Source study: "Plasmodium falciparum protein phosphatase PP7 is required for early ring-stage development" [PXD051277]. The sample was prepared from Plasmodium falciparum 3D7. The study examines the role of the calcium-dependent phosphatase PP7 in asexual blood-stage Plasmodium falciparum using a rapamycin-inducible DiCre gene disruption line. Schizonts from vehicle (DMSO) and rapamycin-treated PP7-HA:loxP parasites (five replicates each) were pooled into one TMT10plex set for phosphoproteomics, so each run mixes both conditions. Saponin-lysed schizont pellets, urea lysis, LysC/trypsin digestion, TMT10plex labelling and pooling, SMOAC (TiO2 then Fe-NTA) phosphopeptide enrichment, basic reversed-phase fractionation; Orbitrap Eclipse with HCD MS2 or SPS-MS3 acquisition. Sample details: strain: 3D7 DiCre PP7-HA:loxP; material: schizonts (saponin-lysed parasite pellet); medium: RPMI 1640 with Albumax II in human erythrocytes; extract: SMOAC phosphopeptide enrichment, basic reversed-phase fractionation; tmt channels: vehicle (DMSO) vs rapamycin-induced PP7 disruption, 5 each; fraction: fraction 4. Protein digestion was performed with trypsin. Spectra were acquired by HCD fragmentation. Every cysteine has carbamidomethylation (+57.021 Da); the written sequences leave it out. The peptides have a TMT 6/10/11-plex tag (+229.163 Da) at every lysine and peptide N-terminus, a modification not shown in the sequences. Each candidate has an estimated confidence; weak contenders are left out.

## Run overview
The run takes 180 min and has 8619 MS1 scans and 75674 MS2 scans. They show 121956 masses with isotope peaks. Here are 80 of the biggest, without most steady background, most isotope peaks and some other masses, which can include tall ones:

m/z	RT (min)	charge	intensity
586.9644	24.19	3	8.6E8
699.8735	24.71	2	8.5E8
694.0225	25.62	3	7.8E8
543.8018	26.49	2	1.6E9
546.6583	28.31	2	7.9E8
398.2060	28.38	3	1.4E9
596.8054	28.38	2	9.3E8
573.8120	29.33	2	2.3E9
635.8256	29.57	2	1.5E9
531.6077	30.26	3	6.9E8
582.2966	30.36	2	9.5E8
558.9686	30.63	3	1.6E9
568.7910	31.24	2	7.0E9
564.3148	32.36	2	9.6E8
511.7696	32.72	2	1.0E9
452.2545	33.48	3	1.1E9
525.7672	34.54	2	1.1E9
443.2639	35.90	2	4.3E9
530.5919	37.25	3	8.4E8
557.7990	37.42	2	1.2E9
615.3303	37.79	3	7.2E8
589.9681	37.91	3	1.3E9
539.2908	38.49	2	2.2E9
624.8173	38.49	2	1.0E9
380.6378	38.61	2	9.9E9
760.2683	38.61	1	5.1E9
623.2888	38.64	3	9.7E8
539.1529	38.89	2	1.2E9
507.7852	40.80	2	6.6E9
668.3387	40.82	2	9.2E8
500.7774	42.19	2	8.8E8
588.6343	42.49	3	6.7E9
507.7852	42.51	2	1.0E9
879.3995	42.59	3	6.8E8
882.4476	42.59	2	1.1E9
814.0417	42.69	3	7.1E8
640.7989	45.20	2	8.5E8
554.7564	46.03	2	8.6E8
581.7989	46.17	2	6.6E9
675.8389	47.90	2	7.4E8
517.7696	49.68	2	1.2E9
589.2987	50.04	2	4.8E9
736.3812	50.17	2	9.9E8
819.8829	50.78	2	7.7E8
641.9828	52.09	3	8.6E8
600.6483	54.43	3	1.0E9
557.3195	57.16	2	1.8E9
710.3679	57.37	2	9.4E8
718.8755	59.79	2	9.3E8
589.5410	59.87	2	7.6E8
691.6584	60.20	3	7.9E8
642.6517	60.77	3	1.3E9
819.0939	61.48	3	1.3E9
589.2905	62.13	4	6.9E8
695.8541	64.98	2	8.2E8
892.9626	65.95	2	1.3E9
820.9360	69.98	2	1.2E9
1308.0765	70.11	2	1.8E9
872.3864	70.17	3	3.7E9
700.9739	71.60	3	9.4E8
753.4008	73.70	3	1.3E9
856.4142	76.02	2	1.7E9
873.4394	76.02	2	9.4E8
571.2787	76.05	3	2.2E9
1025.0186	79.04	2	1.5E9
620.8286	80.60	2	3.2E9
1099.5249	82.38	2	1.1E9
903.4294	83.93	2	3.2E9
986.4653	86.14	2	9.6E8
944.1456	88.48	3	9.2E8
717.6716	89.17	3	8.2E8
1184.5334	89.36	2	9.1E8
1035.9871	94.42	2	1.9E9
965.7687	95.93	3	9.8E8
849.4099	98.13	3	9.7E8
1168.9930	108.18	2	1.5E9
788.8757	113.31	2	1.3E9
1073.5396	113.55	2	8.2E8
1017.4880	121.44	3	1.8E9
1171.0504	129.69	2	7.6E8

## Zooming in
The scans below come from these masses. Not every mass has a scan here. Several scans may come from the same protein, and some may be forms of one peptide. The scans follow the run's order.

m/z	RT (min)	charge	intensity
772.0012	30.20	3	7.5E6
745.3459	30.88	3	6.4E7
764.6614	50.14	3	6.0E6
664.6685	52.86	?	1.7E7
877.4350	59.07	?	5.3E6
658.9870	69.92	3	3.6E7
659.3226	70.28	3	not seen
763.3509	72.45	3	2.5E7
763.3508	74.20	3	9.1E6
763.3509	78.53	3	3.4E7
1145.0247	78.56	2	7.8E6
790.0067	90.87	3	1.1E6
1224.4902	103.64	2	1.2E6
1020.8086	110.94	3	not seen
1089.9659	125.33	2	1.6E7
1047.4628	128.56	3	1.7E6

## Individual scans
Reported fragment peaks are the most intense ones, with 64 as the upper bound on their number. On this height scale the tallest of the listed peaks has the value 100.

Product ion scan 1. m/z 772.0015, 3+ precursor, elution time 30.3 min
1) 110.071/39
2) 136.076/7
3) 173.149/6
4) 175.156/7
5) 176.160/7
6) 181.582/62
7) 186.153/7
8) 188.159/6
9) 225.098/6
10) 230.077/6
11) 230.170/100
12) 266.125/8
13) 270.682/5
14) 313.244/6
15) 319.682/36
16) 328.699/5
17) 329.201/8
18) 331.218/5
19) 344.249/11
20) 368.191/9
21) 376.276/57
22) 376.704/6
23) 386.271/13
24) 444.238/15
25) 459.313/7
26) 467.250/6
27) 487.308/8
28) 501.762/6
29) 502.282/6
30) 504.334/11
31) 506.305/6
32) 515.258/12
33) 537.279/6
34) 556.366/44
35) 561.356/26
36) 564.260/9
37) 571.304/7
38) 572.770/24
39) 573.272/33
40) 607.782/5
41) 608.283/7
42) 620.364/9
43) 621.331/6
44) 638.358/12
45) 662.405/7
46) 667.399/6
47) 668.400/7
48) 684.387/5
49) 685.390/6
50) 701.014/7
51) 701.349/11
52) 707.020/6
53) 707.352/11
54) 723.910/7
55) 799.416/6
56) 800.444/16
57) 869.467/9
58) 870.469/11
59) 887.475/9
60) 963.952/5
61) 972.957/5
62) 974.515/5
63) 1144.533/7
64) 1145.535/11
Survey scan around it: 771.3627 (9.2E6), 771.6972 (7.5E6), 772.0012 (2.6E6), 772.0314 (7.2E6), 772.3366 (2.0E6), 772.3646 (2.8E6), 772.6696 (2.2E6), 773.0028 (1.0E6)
What each peak is:
ion	m/z
y1 +K	376.276
y2 +Q	504.334
y3 +G	561.356
y4 +T	662.405
b1 +R	386.271
b3 +HD	638.358
b3(2+)	319.682
b4(2+) +N	376.704
b6(2+) +YN	515.258
b7 +D	1144.533
b7(2+)	572.770
y2-17	487.308
b2-17	506.305
b3-17	621.331
b4-17(2+)	368.191
b7-17(2+)	564.260
imm H	110.071
imm Y	136.076
tag ion	230.170
b7(2+) iso1	573.272
Possible identities:
1) RHDNYNDSSS(ph)S(ph)TGQK: 0.20
2) RHDNYNDS(ph)S(ph)SSTGQK: 0.15
3) RHDNYNDSS(ph)S(ph)STGQK: 0.15
4) RHDNYNDSS(ph)SS(ph)TGQK: 0.15
The site of the modification is ambiguous.
Source protein: Sphingomyelin phosphodiesterase (PF3D7_1238600, Q8I537), if the peptide is right

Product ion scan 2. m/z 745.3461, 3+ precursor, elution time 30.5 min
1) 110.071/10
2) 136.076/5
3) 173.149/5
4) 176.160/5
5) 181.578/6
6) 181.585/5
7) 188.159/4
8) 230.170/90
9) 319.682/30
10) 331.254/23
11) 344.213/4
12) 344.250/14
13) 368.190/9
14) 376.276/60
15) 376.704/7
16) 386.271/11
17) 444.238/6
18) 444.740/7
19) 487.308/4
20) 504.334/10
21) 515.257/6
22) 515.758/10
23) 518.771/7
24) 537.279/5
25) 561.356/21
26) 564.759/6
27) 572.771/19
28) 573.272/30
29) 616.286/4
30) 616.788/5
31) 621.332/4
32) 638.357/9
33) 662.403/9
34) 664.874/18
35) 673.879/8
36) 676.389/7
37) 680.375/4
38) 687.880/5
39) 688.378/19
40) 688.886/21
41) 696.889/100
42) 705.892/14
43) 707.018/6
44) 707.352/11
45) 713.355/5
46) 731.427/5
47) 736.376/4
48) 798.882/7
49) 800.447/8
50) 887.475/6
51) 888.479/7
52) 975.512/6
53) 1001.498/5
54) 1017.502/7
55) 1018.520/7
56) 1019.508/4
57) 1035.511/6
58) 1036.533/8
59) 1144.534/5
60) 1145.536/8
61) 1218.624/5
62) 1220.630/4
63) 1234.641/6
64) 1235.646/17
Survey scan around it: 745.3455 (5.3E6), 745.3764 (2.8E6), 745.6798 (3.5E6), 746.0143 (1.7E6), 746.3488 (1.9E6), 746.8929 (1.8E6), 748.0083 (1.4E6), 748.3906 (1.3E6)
What each peak is:
ion	m/z
y1 +K	376.276
y2 +Q	504.334
y3 +G	561.356
y4 +T	662.403
b1 +R	386.271
b3 +HD	638.357
b3(2+)	319.682
b4(2+) +N	376.704
b6(2+) +YN	515.257
b7 +D	1144.534
b7(2+)	572.771
b8(2+) +S	616.286
y2-17	487.308
y5-98	731.427
b3-17	621.332
b4-17(2+)	368.190
imm H	110.071
imm Y	136.076
tag ion	230.170
b8(2+) iso1	616.788
Possible identities:
1) RHDNYNDSSSS(ph)TGQK: 0.45
2) RHDNYNDSSS(ph)STGQK: 0.25
3) RHDNYNDSS(ph)SSTGQK: 0.20
4) RHDNYNDS(ph)SSSTGQK: 0.05
The site of the modification is ambiguous.
Source protein: Sphingomyelin phosphodiesterase (PF3D7_1238600, Q8I537)

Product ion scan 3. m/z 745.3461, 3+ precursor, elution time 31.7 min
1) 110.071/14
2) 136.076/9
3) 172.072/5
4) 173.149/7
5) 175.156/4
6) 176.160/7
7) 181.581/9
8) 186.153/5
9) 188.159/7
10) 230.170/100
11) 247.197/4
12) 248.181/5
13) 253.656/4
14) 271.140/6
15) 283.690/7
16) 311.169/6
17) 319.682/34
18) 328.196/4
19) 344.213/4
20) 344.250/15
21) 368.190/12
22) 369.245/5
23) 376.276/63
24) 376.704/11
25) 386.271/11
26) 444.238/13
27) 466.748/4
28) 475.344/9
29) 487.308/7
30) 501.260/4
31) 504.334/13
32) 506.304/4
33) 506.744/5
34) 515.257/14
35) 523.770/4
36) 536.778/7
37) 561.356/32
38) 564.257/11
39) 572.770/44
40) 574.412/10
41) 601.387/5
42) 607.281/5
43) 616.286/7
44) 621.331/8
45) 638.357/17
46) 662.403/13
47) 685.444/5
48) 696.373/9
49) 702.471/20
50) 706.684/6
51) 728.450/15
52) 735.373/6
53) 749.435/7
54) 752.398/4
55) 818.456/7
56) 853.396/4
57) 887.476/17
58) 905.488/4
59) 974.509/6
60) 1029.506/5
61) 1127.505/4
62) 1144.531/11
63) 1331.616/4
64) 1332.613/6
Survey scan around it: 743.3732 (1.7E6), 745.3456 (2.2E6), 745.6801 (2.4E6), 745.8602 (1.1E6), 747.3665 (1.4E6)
What each peak is:
ion	m/z
y1 +K	376.276
y2 +Q	504.334
y3 +G	561.356
y4 +T	662.403
y5 +S	749.435
b1 +R	386.271
b3 +HD	638.357
b3(2+)	319.682
b4 +N	752.398
b4(2+)	376.704
b6 +YN	1029.506
b6(2+)	515.257
b7 +D	1144.531
b7(2+)	572.770
b8(2+) +S	616.286
y2-17	487.308
y6-98	818.456
y7-98	905.488
b2-17	506.304
b2-17(2+)	253.656
b3-17	621.331
b3-17(2+)	311.169
b4-17	735.373
b4-17(2+)	368.190
b6-17(2+)	506.744
b7-17	1127.505
b7-17(2+)	564.257
b8-18(2+)	607.281
imm H	110.071
imm Y	136.076
tag ion	230.170
Possible identities:
1) RHDNYNDSSS(ph)STGQK: 0.55
2) RHDNYNDSS(ph)SSTGQK: 0.20
3) RHDNYNDS(ph)SSSTGQK: 0.15
4) RHDNYNDSSSS(ph)TGQK: 0.05
The site of the modification is ambiguous.
Source protein: Sphingomyelin phosphodiesterase (PF3D7_1238600, Q8I537)

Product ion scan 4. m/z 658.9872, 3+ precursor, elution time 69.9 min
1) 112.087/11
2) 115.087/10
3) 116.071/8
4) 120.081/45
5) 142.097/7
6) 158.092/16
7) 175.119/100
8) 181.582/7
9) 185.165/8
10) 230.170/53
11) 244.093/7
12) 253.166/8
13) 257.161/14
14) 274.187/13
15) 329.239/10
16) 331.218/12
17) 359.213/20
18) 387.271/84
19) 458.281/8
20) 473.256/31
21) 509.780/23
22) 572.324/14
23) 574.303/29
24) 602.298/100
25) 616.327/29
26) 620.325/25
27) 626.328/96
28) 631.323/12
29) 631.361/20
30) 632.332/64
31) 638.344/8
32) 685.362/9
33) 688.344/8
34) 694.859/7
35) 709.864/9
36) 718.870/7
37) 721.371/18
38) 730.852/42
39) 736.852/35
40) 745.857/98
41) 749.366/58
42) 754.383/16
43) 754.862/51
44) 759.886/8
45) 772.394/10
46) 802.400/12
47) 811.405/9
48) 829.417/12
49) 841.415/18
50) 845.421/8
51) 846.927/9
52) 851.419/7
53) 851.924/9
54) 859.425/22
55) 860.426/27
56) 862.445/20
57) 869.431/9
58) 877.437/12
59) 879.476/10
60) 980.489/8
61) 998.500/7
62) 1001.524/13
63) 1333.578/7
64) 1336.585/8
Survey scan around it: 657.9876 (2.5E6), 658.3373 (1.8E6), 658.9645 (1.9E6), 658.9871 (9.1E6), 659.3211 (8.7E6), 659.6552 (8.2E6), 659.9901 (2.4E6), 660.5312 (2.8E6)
What each peak is:
ion	m/z
y1 +R	175.119
y2 +V	274.187
y3 +L	387.271
b1 +E	359.213
b2 +N	473.256
b3 +E	602.298
b4 +F	749.366
b5 +L	862.445
b6(2+) +R	509.780
y1-17	158.092
y2-17	257.161
y6-98	685.362
y7-98	772.394
y8-98	859.425
y11-98(2+)	638.344
y13-98(2+)	759.886
b5-17	845.421
b6-17	1001.524
b9-98(2+)	631.323
b10-98(2+)	688.344
b11-98(2+)	745.857
b12-98(2+)	802.400
a1	331.218
a3	574.303
a4	721.371
prec-98(3+)	626.328
internal NE	244.093
imm R-17	112.087
imm F	120.081
tag ion	230.170
Possible identities:
1) ENEFLRSSS(ph)NDLVR: 0.85
2) ENEFLRSS(ph)SNDLVR: 0.10
The site of the modification is ambiguous.
Source protein: ubiquitinyl hydrolase 1 (PF3D7_1226800, Q8I5F0)

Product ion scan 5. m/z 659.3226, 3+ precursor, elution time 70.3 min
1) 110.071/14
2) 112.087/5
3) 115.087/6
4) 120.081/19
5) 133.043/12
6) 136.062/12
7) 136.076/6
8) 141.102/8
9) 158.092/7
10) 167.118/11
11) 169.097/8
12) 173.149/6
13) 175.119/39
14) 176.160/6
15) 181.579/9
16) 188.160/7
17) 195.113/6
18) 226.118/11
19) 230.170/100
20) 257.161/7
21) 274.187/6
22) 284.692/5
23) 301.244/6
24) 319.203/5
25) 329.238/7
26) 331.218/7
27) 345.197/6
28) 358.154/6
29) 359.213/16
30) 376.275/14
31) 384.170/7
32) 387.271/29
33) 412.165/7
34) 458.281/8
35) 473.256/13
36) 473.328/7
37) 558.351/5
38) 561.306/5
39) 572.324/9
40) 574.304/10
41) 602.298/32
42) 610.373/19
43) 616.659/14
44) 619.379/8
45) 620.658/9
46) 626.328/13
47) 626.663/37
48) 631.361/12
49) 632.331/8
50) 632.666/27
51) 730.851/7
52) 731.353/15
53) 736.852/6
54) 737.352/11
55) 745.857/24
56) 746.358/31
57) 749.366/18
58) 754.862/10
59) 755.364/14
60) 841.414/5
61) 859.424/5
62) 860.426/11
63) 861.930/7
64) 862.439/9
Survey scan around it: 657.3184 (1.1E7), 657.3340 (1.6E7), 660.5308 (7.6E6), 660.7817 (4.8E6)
What each peak is:
ion	m/z
y1 +R	175.119
y2 +V	274.187
y3 +L	387.271
b1 +E	359.213
b2 +N	473.256
b3 +E	602.298
b4 +F	749.366
y1-17	158.092
y2-17	257.161
y8-98	859.424
b4-18	731.353
b11-98(2+)	745.857
a1	331.218
a3	574.304
prec-98(3+)	626.328
imm R-17	112.087
imm F	120.081
tag ion	230.170
prec-98(3+) iso1	626.663
b11-98(2+) iso1	746.358
y8-98 iso1	860.426
Possible identities:
1) ENEFLRSSS(ph)NDLVR via the M+1 peak: 0.35
2) ENEFLRSS(ph)SNDLVR via the M+1 peak: 0.30
3) ENEFLRS(ph)SSNDLVR via the M+1 peak: 0.30
The site of the modification is ambiguous.
Source protein: ubiquitinyl hydrolase 1 (PF3D7_1226800, Q8I5F0)

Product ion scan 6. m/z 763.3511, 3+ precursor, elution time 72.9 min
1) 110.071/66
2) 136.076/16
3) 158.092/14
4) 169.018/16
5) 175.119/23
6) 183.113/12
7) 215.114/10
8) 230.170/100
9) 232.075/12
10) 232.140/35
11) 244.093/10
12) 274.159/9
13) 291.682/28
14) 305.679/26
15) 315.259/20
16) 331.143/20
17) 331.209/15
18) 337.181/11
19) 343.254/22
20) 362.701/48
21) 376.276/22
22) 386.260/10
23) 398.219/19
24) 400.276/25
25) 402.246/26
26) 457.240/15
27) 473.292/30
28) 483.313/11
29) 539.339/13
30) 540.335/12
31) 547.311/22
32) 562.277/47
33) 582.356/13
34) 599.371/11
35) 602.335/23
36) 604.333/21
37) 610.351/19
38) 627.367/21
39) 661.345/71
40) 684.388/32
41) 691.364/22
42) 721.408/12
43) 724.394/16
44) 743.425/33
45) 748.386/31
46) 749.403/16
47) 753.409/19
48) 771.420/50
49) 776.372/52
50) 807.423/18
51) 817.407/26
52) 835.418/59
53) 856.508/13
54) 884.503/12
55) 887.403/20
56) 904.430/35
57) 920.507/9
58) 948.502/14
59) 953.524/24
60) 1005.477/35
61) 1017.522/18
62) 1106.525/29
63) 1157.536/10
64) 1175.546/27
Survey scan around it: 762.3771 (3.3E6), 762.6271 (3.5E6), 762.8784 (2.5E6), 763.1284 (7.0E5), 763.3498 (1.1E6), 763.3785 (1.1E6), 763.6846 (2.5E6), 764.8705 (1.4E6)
What each peak is:
ion	m/z
y1 +R	175.119
b4	602.335
b5 +F	749.403
b9	1175.546
y1-17	158.092
b9-18	1157.536
a5	721.408
imm H	110.071
tag ion	230.170
Possible identities:
1) DGLSFHSSDTNINIESS(ph)R: 0.25
2) DGLSFHSSDTNINIES(ph)SR: 0.20
3) DGLSFHSSDT(ph)NINIESSR: 0.05
The site of the modification is ambiguous.
Source protein: Sphingomyelin phosphodiesterase (PF3D7_1238600, Q8I537), if the peptide is right

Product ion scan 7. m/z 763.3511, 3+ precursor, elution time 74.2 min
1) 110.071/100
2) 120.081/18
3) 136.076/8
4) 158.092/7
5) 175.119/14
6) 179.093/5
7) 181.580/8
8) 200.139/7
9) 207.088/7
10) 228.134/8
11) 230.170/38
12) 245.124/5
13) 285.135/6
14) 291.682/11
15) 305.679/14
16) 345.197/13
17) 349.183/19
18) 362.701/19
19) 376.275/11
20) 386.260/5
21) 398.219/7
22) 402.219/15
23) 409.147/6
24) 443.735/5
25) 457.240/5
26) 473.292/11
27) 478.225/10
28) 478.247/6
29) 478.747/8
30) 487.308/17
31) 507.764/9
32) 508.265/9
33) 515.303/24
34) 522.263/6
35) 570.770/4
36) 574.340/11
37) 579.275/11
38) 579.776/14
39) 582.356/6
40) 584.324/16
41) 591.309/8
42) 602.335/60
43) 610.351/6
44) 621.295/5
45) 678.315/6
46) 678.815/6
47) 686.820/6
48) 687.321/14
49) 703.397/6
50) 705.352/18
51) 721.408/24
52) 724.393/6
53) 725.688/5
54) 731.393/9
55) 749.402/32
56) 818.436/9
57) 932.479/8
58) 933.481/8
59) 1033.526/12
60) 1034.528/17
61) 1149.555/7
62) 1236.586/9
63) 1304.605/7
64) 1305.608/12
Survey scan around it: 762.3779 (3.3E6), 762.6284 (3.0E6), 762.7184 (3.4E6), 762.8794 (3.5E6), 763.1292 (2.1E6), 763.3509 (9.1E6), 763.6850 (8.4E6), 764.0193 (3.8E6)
What each peak is:
ion	m/z
y1 +R	175.119
y3 +SS	349.183
y4 +E	478.225
y5 +I	591.309
y6 +N	705.352
y7 +I	818.436
y8 +N	932.479
y9 +T	1033.526
b1 +D	345.197
b2 +G	402.219
b3 +L	515.303
b4 +S	602.335
b5 +F	749.402
b6(2+) +H	443.735
y1-17	158.092
y2-17	245.124
y9-18(2+)	508.265
y12-98	1304.605
b4-18	584.324
b5-18	731.393
b7-98(2+)	478.247
b9-98(2+)	579.275
b11-98(2+)	686.820
a3	487.308
a4	574.340
a5	721.408
internal NI-28	200.139
internal NI	228.134
internal FH	285.135
imm H	110.071
imm F	120.081
tag ion	230.170
b9-98(2+) iso1	579.776
y8 iso1	933.481
Possible identities:
1) DGLSFHS(ph)SDTNINIESSR: 0.90
2) DGLSFHSS(ph)DTNINIESSR: 0.10
The site of the modification is ambiguous.
Source protein: Sphingomyelin phosphodiesterase (PF3D7_1238600, Q8I537)

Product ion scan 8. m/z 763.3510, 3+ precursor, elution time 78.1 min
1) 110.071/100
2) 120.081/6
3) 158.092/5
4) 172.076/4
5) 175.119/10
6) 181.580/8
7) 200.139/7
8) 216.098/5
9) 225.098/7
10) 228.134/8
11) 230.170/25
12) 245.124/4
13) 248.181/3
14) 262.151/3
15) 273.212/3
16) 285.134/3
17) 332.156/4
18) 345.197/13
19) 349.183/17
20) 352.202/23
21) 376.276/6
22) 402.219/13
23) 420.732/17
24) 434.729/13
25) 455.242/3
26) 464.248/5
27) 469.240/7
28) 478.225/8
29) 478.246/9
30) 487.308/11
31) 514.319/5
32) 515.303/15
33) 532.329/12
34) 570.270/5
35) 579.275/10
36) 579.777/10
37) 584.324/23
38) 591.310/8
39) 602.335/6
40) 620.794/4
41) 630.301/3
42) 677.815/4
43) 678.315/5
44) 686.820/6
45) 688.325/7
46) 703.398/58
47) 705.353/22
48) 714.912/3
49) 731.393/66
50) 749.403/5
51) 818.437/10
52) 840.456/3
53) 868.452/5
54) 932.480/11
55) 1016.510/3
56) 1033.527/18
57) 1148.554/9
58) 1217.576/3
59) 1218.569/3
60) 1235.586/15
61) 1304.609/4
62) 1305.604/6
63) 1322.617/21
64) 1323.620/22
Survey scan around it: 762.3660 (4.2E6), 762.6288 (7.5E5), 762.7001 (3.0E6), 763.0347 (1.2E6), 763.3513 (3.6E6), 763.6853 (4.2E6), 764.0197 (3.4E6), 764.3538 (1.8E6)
The same precursor as scan 7, but 4 min later. A modification may sit on another residue here, which would move the fragments between the two sites. Recurring here: that scan's y1, y3, y4, y5, y6, y7, y8 and y9.
What each peak is:
ion	m/z
y1 +R	175.119
y2 +S	262.151
y3 +S	349.183
y4 +E	478.225
y5 +I	591.310
y6 +N	705.353
y7 +I	818.437
y8 +N	932.480
y9 +T	1033.527
y10 +D	1148.554
y11 +S	1235.586
y12 +S	1322.617
b1 +D	345.197
b2 +G	402.219
b3 +L	515.303
y1-17	158.092
y2-17	245.124
y3-17	332.156
y6-17	688.325
y9-17	1016.510
y11-18	1217.576
y11-17	1218.569
y12-18	1304.609
b4-98	584.324
b5-98	731.393
b6-98	868.452
b6-98(2+)	434.729
b7-98(2+)	478.246
b9-98(2+)	579.275
b11-98(2+)	686.820
a3	487.308
internal NI-28	200.139
internal TN	216.098
internal HS	225.098
internal NI	228.134
internal FH	285.134
imm H	110.071
imm F	120.081
tag ion	230.170
b9-98(2+) iso1	579.777
y12 iso1	1323.620
Possible identities:
1) DGLS(ph)FHSSDTNINIESSR: 0.90
2) DGLSFHS(ph)SDTNINIESSR: 0.05
The site of the modification is ambiguous.
Source protein: Sphingomyelin phosphodiesterase (PF3D7_1238600, Q8I537)

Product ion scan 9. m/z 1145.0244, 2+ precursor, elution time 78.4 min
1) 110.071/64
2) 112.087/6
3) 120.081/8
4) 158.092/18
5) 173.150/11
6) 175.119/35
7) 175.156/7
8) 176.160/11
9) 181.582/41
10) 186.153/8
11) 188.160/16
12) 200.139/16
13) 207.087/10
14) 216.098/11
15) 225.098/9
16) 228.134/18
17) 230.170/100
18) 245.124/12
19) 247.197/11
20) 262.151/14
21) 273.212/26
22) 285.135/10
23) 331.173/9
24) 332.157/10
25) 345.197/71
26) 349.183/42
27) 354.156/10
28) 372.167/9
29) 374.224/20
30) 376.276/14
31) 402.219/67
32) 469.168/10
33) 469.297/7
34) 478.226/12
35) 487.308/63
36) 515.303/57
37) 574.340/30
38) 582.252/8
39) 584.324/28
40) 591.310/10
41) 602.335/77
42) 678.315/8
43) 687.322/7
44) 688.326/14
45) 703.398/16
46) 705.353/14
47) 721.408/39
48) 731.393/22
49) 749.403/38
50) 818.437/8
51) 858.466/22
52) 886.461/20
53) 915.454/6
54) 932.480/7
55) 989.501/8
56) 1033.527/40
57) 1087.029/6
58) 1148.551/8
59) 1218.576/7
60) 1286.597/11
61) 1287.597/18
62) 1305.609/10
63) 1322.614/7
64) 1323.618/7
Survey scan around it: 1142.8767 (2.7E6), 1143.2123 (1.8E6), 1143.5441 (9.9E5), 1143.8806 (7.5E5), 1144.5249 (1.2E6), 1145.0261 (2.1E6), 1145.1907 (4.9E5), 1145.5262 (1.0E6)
What each peak is:
ion	m/z
y1 +R	175.119
y2 +S	262.151
y3 +S	349.183
y4 +E	478.226
y5 +I	591.310
y6 +N	705.353
y7 +I	818.437
y8 +N	932.480
y9 +T	1033.527
y10 +D	1148.551
b1 +D	345.197
b2 +G	402.219
b3 +L	515.303
b4 +S	602.335
b5 +F	749.403
b6 +H	886.461
y1-17	158.092
y2-17	245.124
y3-18	331.173
y3-17	332.157
y6-17	688.326
y8-17	915.454
b4-18	584.324
b5-18	731.393
a2	374.224
a3	487.308
a4	574.340
a5	721.408
a6	858.466
internal NI-28	200.139
internal HS-18	207.087
internal TN	216.098
internal HS	225.098
internal NI	228.134
internal FH	285.135
internal SFH-18	354.156
internal SFH	372.167
imm H	110.071
imm R-17	112.087
imm F	120.081
tag ion	230.170
Possible identities:
1) DGLSFHSS(ph)DTNINIESSR via the M+1 peak: 0.55
2) DGLSFHS(ph)SDTNINIESSR via the M+1 peak: 0.45
The site of the modification is ambiguous.
Source protein: Sphingomyelin phosphodiesterase (PF3D7_1238600, Q8I537)

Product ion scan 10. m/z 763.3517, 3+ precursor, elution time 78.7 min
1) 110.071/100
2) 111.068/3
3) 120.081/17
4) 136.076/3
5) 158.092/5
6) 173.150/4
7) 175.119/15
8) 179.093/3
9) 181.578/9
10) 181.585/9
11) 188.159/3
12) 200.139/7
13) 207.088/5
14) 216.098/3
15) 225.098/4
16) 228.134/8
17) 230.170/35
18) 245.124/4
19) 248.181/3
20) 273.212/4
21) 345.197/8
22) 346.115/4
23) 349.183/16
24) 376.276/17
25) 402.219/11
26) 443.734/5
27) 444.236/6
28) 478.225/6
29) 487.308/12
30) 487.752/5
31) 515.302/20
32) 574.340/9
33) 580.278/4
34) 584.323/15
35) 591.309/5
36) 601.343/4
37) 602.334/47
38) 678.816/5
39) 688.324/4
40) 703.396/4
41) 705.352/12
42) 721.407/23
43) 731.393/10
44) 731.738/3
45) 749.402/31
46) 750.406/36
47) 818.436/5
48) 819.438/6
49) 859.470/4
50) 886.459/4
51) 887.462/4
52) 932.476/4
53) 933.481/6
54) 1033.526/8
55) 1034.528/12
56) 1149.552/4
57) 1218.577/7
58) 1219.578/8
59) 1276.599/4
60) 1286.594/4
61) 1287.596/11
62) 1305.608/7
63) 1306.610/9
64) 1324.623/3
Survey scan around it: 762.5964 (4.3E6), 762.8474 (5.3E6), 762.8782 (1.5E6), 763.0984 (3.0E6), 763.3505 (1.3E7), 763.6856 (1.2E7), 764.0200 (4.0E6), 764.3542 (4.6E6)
The same precursor as scan 7, but 5 min later. Shared peaks include scan 7's y1, y3, y4, y5, y6, y7, y8 and y9.
What each peak is:
ion	m/z
y1 +R	175.119
y3 +SS	349.183
y4 +E	478.225
y5 +I	591.309
y6 +N	705.352
y7 +I	818.436
y8 +N	932.476
y9 +T	1033.526
b1 +D	345.197
b2 +G	402.219
b3 +L	515.302
b4 +S	602.334
b5 +F	749.402
b6 +H	886.459
b6(2+)	443.734
y1-17	158.092
y2-17	245.124
y6-17	688.324
b4-18	584.323
b5-18	731.393
a3	487.308
a4	574.340
a5	721.407
internal NI-28	200.139
internal TN	216.098
internal NI	228.134
imm H	110.071
imm F	120.081
tag ion	230.170
Possible identities:
1) DGLSFHS(ph)SDTNINIESSR: 0.55
2) DGLSFHSS(ph)DTNINIESSR: 0.45
The site of the modification is ambiguous.
Source protein: Sphingomyelin phosphodiesterase (PF3D7_1238600, Q8I537)

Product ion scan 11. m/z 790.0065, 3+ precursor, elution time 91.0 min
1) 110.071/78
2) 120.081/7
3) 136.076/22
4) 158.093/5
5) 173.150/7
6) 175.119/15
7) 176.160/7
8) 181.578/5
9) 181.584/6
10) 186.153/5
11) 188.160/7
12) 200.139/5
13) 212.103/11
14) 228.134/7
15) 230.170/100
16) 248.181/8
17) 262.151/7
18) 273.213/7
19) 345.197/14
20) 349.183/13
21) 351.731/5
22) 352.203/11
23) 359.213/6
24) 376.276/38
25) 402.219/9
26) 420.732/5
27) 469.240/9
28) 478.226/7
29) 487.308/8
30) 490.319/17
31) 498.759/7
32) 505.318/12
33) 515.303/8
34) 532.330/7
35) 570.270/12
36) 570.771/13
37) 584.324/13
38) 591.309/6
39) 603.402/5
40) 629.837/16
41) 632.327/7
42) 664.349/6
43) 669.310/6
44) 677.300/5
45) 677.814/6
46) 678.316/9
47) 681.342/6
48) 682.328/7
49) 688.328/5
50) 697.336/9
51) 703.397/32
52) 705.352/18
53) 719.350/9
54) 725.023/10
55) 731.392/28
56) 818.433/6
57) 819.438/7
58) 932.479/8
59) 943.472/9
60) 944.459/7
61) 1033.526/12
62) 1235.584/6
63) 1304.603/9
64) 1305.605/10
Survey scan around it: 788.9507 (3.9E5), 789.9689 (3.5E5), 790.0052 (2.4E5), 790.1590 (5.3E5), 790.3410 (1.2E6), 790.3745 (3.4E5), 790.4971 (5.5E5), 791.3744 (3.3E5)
Against scan 7, the neutral mass is about 79.97 Da heavier. Recurring here: scan 7's y1, y3, y4, y5, y6, y7, y8 and y9.
What each peak is:
ion	m/z
y1 +R	175.119
y2 +S	262.151
y3 +S	349.183
y4 +E	478.226
y5 +I	591.309
y6 +N	705.352
y7 +I	818.433
y8 +N	932.479
y9 +T	1033.526
y11 +SD	1235.584
b1 +D	345.197
b2 +G	402.219
b3 +L	515.303
y1-17	158.093
y6-17	688.328
y12-98	1304.603
b4-98	584.324
b5-98	731.392
a3	487.308
imm H	110.071
imm F	120.081
tag ion	230.170
y12-98 iso1	1305.605
Possible identities:
1) DGLS(ph)FHS(ph)SDTNINIESSR: 0.90
2) DGLS(ph)FHSS(ph)DTNINIESSR: 0.05
The site of the modification is ambiguous.
Source protein: Sphingomyelin phosphodiesterase (PF3D7_1238600, Q8I537)

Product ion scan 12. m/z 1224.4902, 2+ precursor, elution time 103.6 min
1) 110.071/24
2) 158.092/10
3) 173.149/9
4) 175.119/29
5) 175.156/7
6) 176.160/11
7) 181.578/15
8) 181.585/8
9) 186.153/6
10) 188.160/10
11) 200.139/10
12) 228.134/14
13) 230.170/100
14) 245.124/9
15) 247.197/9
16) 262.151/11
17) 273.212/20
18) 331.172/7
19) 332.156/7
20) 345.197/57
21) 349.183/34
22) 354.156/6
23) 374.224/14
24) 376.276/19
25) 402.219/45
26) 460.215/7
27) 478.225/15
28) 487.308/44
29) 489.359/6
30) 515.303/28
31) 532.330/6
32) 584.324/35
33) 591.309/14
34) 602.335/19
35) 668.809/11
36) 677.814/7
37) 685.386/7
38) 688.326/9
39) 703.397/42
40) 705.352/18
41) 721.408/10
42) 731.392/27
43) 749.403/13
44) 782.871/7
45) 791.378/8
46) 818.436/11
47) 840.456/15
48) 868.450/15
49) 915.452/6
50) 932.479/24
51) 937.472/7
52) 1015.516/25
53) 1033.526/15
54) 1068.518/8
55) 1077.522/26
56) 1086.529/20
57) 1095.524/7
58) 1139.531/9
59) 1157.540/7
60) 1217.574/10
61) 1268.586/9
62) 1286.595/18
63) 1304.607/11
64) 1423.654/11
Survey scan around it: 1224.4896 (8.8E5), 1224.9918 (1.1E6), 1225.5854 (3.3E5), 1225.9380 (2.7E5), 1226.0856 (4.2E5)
What each peak is:
ion	m/z
y1 +R	175.119
y2 +S	262.151
y3 +S	349.183
y4 +E	478.225
y5 +I	591.309
y6 +N	705.352
y7 +I	818.436
y8 +N	932.479
b1 +D	345.197
b2 +G	402.219
b3 +L	515.303
b4 +S	602.335
b5 +F	749.403
y1-17	158.092
y2-17	245.124
y3-18	331.172
y3-17	332.156
y4-18	460.215
y6-17	688.326
y8-17	915.452
y9-98	1015.516
b4-18	584.324
b5-18	731.392
b6-18	868.450
a2	374.224
a3	487.308
a5	721.408
internal NI-28	200.139
internal NI	228.134
imm H	110.071
tag ion	230.170
Possible identities:
1) DGLSFHS(ph)S(ph)DT(ph)NINIESSR: 0.30
2) DGLS(ph)FHS(ph)S(ph)DTNINIESSR: 0.20
3) DGLS(ph)FHS(ph)SDT(ph)NINIESSR: 0.05
The site of the modification is ambiguous.
Source protein: Sphingomyelin phosphodiesterase (PF3D7_1238600, Q8I537), if the peptide is right

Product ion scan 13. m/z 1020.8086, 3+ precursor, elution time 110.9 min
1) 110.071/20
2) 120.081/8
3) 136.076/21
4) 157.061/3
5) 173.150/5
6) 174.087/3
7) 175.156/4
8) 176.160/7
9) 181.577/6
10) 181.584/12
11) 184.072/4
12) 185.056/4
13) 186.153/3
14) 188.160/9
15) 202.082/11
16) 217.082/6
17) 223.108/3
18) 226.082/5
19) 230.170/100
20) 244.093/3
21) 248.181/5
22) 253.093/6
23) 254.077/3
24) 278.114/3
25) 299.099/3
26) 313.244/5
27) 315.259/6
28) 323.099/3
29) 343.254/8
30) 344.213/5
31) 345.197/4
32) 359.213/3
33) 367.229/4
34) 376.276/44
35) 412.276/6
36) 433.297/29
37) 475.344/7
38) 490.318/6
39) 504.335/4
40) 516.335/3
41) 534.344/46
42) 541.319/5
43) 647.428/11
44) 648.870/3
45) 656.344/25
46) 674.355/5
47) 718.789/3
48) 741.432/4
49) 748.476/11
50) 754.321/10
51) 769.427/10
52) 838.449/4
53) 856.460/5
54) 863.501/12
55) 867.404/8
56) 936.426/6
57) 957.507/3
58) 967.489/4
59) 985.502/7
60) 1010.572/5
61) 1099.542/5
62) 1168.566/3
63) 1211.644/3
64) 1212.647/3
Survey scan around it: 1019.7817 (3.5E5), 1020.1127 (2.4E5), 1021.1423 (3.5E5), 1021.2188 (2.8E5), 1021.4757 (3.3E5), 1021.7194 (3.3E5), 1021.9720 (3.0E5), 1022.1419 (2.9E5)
What each peak is:
ion	m/z
y1 +K	376.276
y2 +G	433.297
y3 +T	534.344
y4 +I	647.428
y5 +T	748.476
y6 +D	863.501
y7 +F	1010.572
y9 +SN	1211.644
b1 +I	343.254
b4 +S(ph)ED	754.321
b5 +I	867.404
y3-18	516.335
b2-98	412.276
b3-98	541.319
b4-98	656.344
b5-98	769.427
b6-98	856.460
b6-18	936.426
b7-98	985.502
b8-98	1099.542
a1	315.259
internal NS-28	174.087
internal NS-18	184.072
internal NS	202.082
internal SE	217.082
internal EN-18	226.082
internal EN	244.093
internal YN	278.114
imm F	120.081
imm Y	136.076
tag ion	230.170
y9 iso1	1212.647
Possible identities:
1) IS(ph)EDISENSNSSYNSNFDTITGK: 0.99
Source protein: Sphingomyelin phosphodiesterase (PF3D7_1238600, Q8I537)

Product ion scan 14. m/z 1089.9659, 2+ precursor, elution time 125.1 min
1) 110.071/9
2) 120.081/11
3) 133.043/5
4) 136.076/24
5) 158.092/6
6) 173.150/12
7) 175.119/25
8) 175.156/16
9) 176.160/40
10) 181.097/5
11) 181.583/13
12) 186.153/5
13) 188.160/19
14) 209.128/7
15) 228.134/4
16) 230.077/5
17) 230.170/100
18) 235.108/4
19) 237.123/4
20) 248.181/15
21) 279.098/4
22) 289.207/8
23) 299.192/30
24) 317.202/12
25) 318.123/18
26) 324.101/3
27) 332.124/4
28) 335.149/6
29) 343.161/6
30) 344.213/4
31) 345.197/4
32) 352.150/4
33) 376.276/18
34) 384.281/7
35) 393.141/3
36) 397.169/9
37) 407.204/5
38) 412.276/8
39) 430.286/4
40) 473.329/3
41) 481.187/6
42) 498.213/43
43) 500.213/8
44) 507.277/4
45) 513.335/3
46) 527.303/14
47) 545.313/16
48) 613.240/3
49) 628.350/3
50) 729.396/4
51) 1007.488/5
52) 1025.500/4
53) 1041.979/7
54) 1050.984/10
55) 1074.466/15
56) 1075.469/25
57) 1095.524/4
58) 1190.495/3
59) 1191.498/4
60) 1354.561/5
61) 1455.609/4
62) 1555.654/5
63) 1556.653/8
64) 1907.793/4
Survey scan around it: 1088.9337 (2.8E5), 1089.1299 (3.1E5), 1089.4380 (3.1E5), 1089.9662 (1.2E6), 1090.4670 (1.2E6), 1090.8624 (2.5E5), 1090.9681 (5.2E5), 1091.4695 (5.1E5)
What each peak is:
ion	m/z
y1 +R	175.119
y2 +C	335.149
y3 +Y	498.213
y4 +D	613.240
y8	1074.466
b1 +S	317.202
b2 +L	430.286
b3 +D	545.313
y1-17	158.092
y2-17	318.123
y3-17	481.187
b2-18	412.276
b3-18	527.303
b4-98	628.350
b5-98	729.396
b7-98	1007.488
a1	289.207
internal LND	343.161
internal NDY	393.141
imm F	120.081
imm C(cam)	133.043
imm Y	136.076
tag ion	230.170
Possible identities:
1) SLDT(ph)TYDSFLNDYCR: 0.70
2) SLDTT(ph)YDSFLNDYCR: 0.25
The site of the modification is ambiguous.
Source protein: Sphingomyelin phosphodiesterase (PF3D7_1238600, Q8I537)

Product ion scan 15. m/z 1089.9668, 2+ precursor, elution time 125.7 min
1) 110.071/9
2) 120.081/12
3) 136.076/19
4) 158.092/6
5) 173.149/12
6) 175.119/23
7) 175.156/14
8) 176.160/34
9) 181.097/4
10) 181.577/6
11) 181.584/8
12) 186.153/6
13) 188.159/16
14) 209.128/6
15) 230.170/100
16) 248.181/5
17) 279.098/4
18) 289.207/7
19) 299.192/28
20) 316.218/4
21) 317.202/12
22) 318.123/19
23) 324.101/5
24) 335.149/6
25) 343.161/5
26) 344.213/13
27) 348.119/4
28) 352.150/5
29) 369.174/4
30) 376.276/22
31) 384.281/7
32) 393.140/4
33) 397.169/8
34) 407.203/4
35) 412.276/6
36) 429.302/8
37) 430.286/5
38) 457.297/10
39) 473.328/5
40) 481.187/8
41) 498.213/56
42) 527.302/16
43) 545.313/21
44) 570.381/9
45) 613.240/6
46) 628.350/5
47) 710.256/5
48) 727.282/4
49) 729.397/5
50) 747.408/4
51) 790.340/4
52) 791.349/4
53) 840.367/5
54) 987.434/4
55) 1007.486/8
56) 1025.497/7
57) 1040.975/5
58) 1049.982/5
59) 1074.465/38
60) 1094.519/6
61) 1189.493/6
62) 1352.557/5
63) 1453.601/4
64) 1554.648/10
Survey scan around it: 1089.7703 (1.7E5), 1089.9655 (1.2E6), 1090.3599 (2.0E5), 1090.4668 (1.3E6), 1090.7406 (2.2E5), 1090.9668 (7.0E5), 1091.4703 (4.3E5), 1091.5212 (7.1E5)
What each peak is:
ion	m/z
y1 +R	175.119
y2 +C	335.149
y3 +Y	498.213
y4 +D	613.240
y5 +N	727.282
y6 +L	840.367
y7 +F	987.434
y8 +S	1074.465
y9 +D	1189.493
y10 +Y	1352.557
y11 +T	1453.601
b1 +S	317.202
b2 +L	430.286
b3 +D	545.313
y1-17	158.092
y2-17	318.123
y3-17	481.187
y5-17	710.256
b2-18	412.276
b3-18	527.302
b4-98	628.350
b5-98	729.397
b7-98	1007.486
b8-98	1094.519
a1	289.207
prec-98(2+)	1040.975
internal YD	279.098
internal YC	324.101
internal LND	343.161
internal NDY	393.140
imm F	120.081
imm Y	136.076
tag ion	230.170
Possible identities:
1) SLDT(ph)TYDSFLNDYCR: 0.55
2) S(ph)LDTTYDSFLNDYCR: 0.40
The site of the modification is ambiguous.
Source protein: Sphingomyelin phosphodiesterase (PF3D7_1238600, Q8I537)

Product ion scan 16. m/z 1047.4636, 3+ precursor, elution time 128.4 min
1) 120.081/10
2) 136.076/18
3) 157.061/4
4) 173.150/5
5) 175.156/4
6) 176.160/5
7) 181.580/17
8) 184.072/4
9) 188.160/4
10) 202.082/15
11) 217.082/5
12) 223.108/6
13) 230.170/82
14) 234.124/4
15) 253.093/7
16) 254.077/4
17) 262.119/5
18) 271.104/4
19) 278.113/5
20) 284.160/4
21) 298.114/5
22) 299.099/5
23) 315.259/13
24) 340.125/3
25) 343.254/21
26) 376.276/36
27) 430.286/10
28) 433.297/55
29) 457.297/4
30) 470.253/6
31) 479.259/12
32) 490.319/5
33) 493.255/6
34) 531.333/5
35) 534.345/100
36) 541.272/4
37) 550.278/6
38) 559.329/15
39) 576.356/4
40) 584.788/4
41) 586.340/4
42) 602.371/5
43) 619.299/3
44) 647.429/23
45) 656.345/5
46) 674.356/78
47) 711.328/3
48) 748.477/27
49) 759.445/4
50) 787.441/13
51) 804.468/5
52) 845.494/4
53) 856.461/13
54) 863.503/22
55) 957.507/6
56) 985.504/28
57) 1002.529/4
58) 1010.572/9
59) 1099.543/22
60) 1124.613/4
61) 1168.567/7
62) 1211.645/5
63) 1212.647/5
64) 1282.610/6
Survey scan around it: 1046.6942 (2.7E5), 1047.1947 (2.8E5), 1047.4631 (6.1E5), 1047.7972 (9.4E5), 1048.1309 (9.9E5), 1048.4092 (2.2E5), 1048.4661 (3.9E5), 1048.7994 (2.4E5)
What each peak is:
ion	m/z
y1 +K	376.276
y2 +G	433.297
y3 +T	534.345
y4 +I	647.429
y5 +T	748.477
y6 +D	863.503
y7 +F	1010.572
y8 +N	1124.613
y9 +S	1211.645
b1 +I	343.254
b2 +S	430.286
b3 +E	559.329
b4 +D	674.356
b5 +I	787.441
y6-18	845.494
b4-18	656.345
b6-98	856.461
b7-98	985.504
b8-98	1099.543
a1	315.259
a3	531.333
a5	759.445
internal NS-18	184.072
internal NS	202.082
internal SE	217.082
internal NF-28	234.124
internal NF	262.119
internal YN	278.113
imm F	120.081
imm Y	136.076
tag ion	230.170
y9 iso1	1212.647
Possible identities:
1) ISEDIS(ph)ENSNSS(ph)YNSNFDTITGK: 0.35
2) ISEDIS(ph)ENSNS(ph)SYNSNFDTITGK: 0.35
3) ISEDIS(ph)ENS(ph)NSSYNSNFDTITGK: 0.20
4) ISEDIS(ph)ENSNSSY(ph)NSNFDTITGK: 0.10
The site of the modification is ambiguous.
Source protein: Sphingomyelin phosphodiesterase (PF3D7_1238600, Q8I537)

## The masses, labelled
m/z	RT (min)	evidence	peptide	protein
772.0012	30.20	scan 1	RHDNYNDSSS(ph)S(ph)TGQK (only a guess)	Sphingomyelin phosphodiesterase (Q8I537), if the peptide is right
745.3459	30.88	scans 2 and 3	RHDNYNDSSS(ph)STGQK (site uncertain)	Sphingomyelin phosphodiesterase (Q8I537)
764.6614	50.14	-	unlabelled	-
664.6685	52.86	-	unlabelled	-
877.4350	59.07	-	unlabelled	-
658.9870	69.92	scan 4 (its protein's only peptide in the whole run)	ENEFLRSSS(ph)NDLVR (site uncertain)	ubiquitinyl hydrolase 1 (Q8I5F0) (rests on one peptide)
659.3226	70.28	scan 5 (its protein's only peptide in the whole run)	ENEFLRSSS(ph)NDLVR via the M+1 peak (site uncertain)	ubiquitinyl hydrolase 1 (Q8I5F0) (rests on one peptide)
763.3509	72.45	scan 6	DGLSFHSSDTNINIESS(ph)R (only a guess)	Sphingomyelin phosphodiesterase (Q8I537), if the peptide is right
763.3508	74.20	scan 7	DGLSFHS(ph)SDTNINIESSR (site uncertain)	Sphingomyelin phosphodiesterase (Q8I537)
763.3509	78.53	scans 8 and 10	DGLS(ph)FHSSDTNINIESSR (site uncertain)	Sphingomyelin phosphodiesterase (Q8I537)
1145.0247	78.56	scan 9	DGLSFHSS(ph)DTNINIESSR via the M+1 peak (site uncertain)	Sphingomyelin phosphodiesterase (Q8I537)
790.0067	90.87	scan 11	DGLS(ph)FHS(ph)SDTNINIESSR (site uncertain)	Sphingomyelin phosphodiesterase (Q8I537)
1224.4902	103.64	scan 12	DGLSFHS(ph)S(ph)DT(ph)NINIESSR (only a guess)	Sphingomyelin phosphodiesterase (Q8I537), if the peptide is right
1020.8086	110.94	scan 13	IS(ph)EDISENSNSSYNSNFDTITGK	Sphingomyelin phosphodiesterase (Q8I537)
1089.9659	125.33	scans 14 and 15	SLDT(ph)TYDSFLNDYCR (site uncertain)	Sphingomyelin phosphodiesterase (Q8I537)
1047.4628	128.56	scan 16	ISEDIS(ph)ENSNSS(ph)YNSNFDTITGK (site uncertain)	Sphingomyelin phosphodiesterase (Q8I537)

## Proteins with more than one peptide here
- Scans 2, 3, 7, 8, 9, 10, 11, 13, 14, 15 and 16: 4 peptides of Sphingomyelin phosphodiesterase (PF3D7_1238600, Q8I537). These scans cover residues 91-123, 150-172 and 304-318 of its 393 residues. Scans 1, 6 and 12 may belong here too.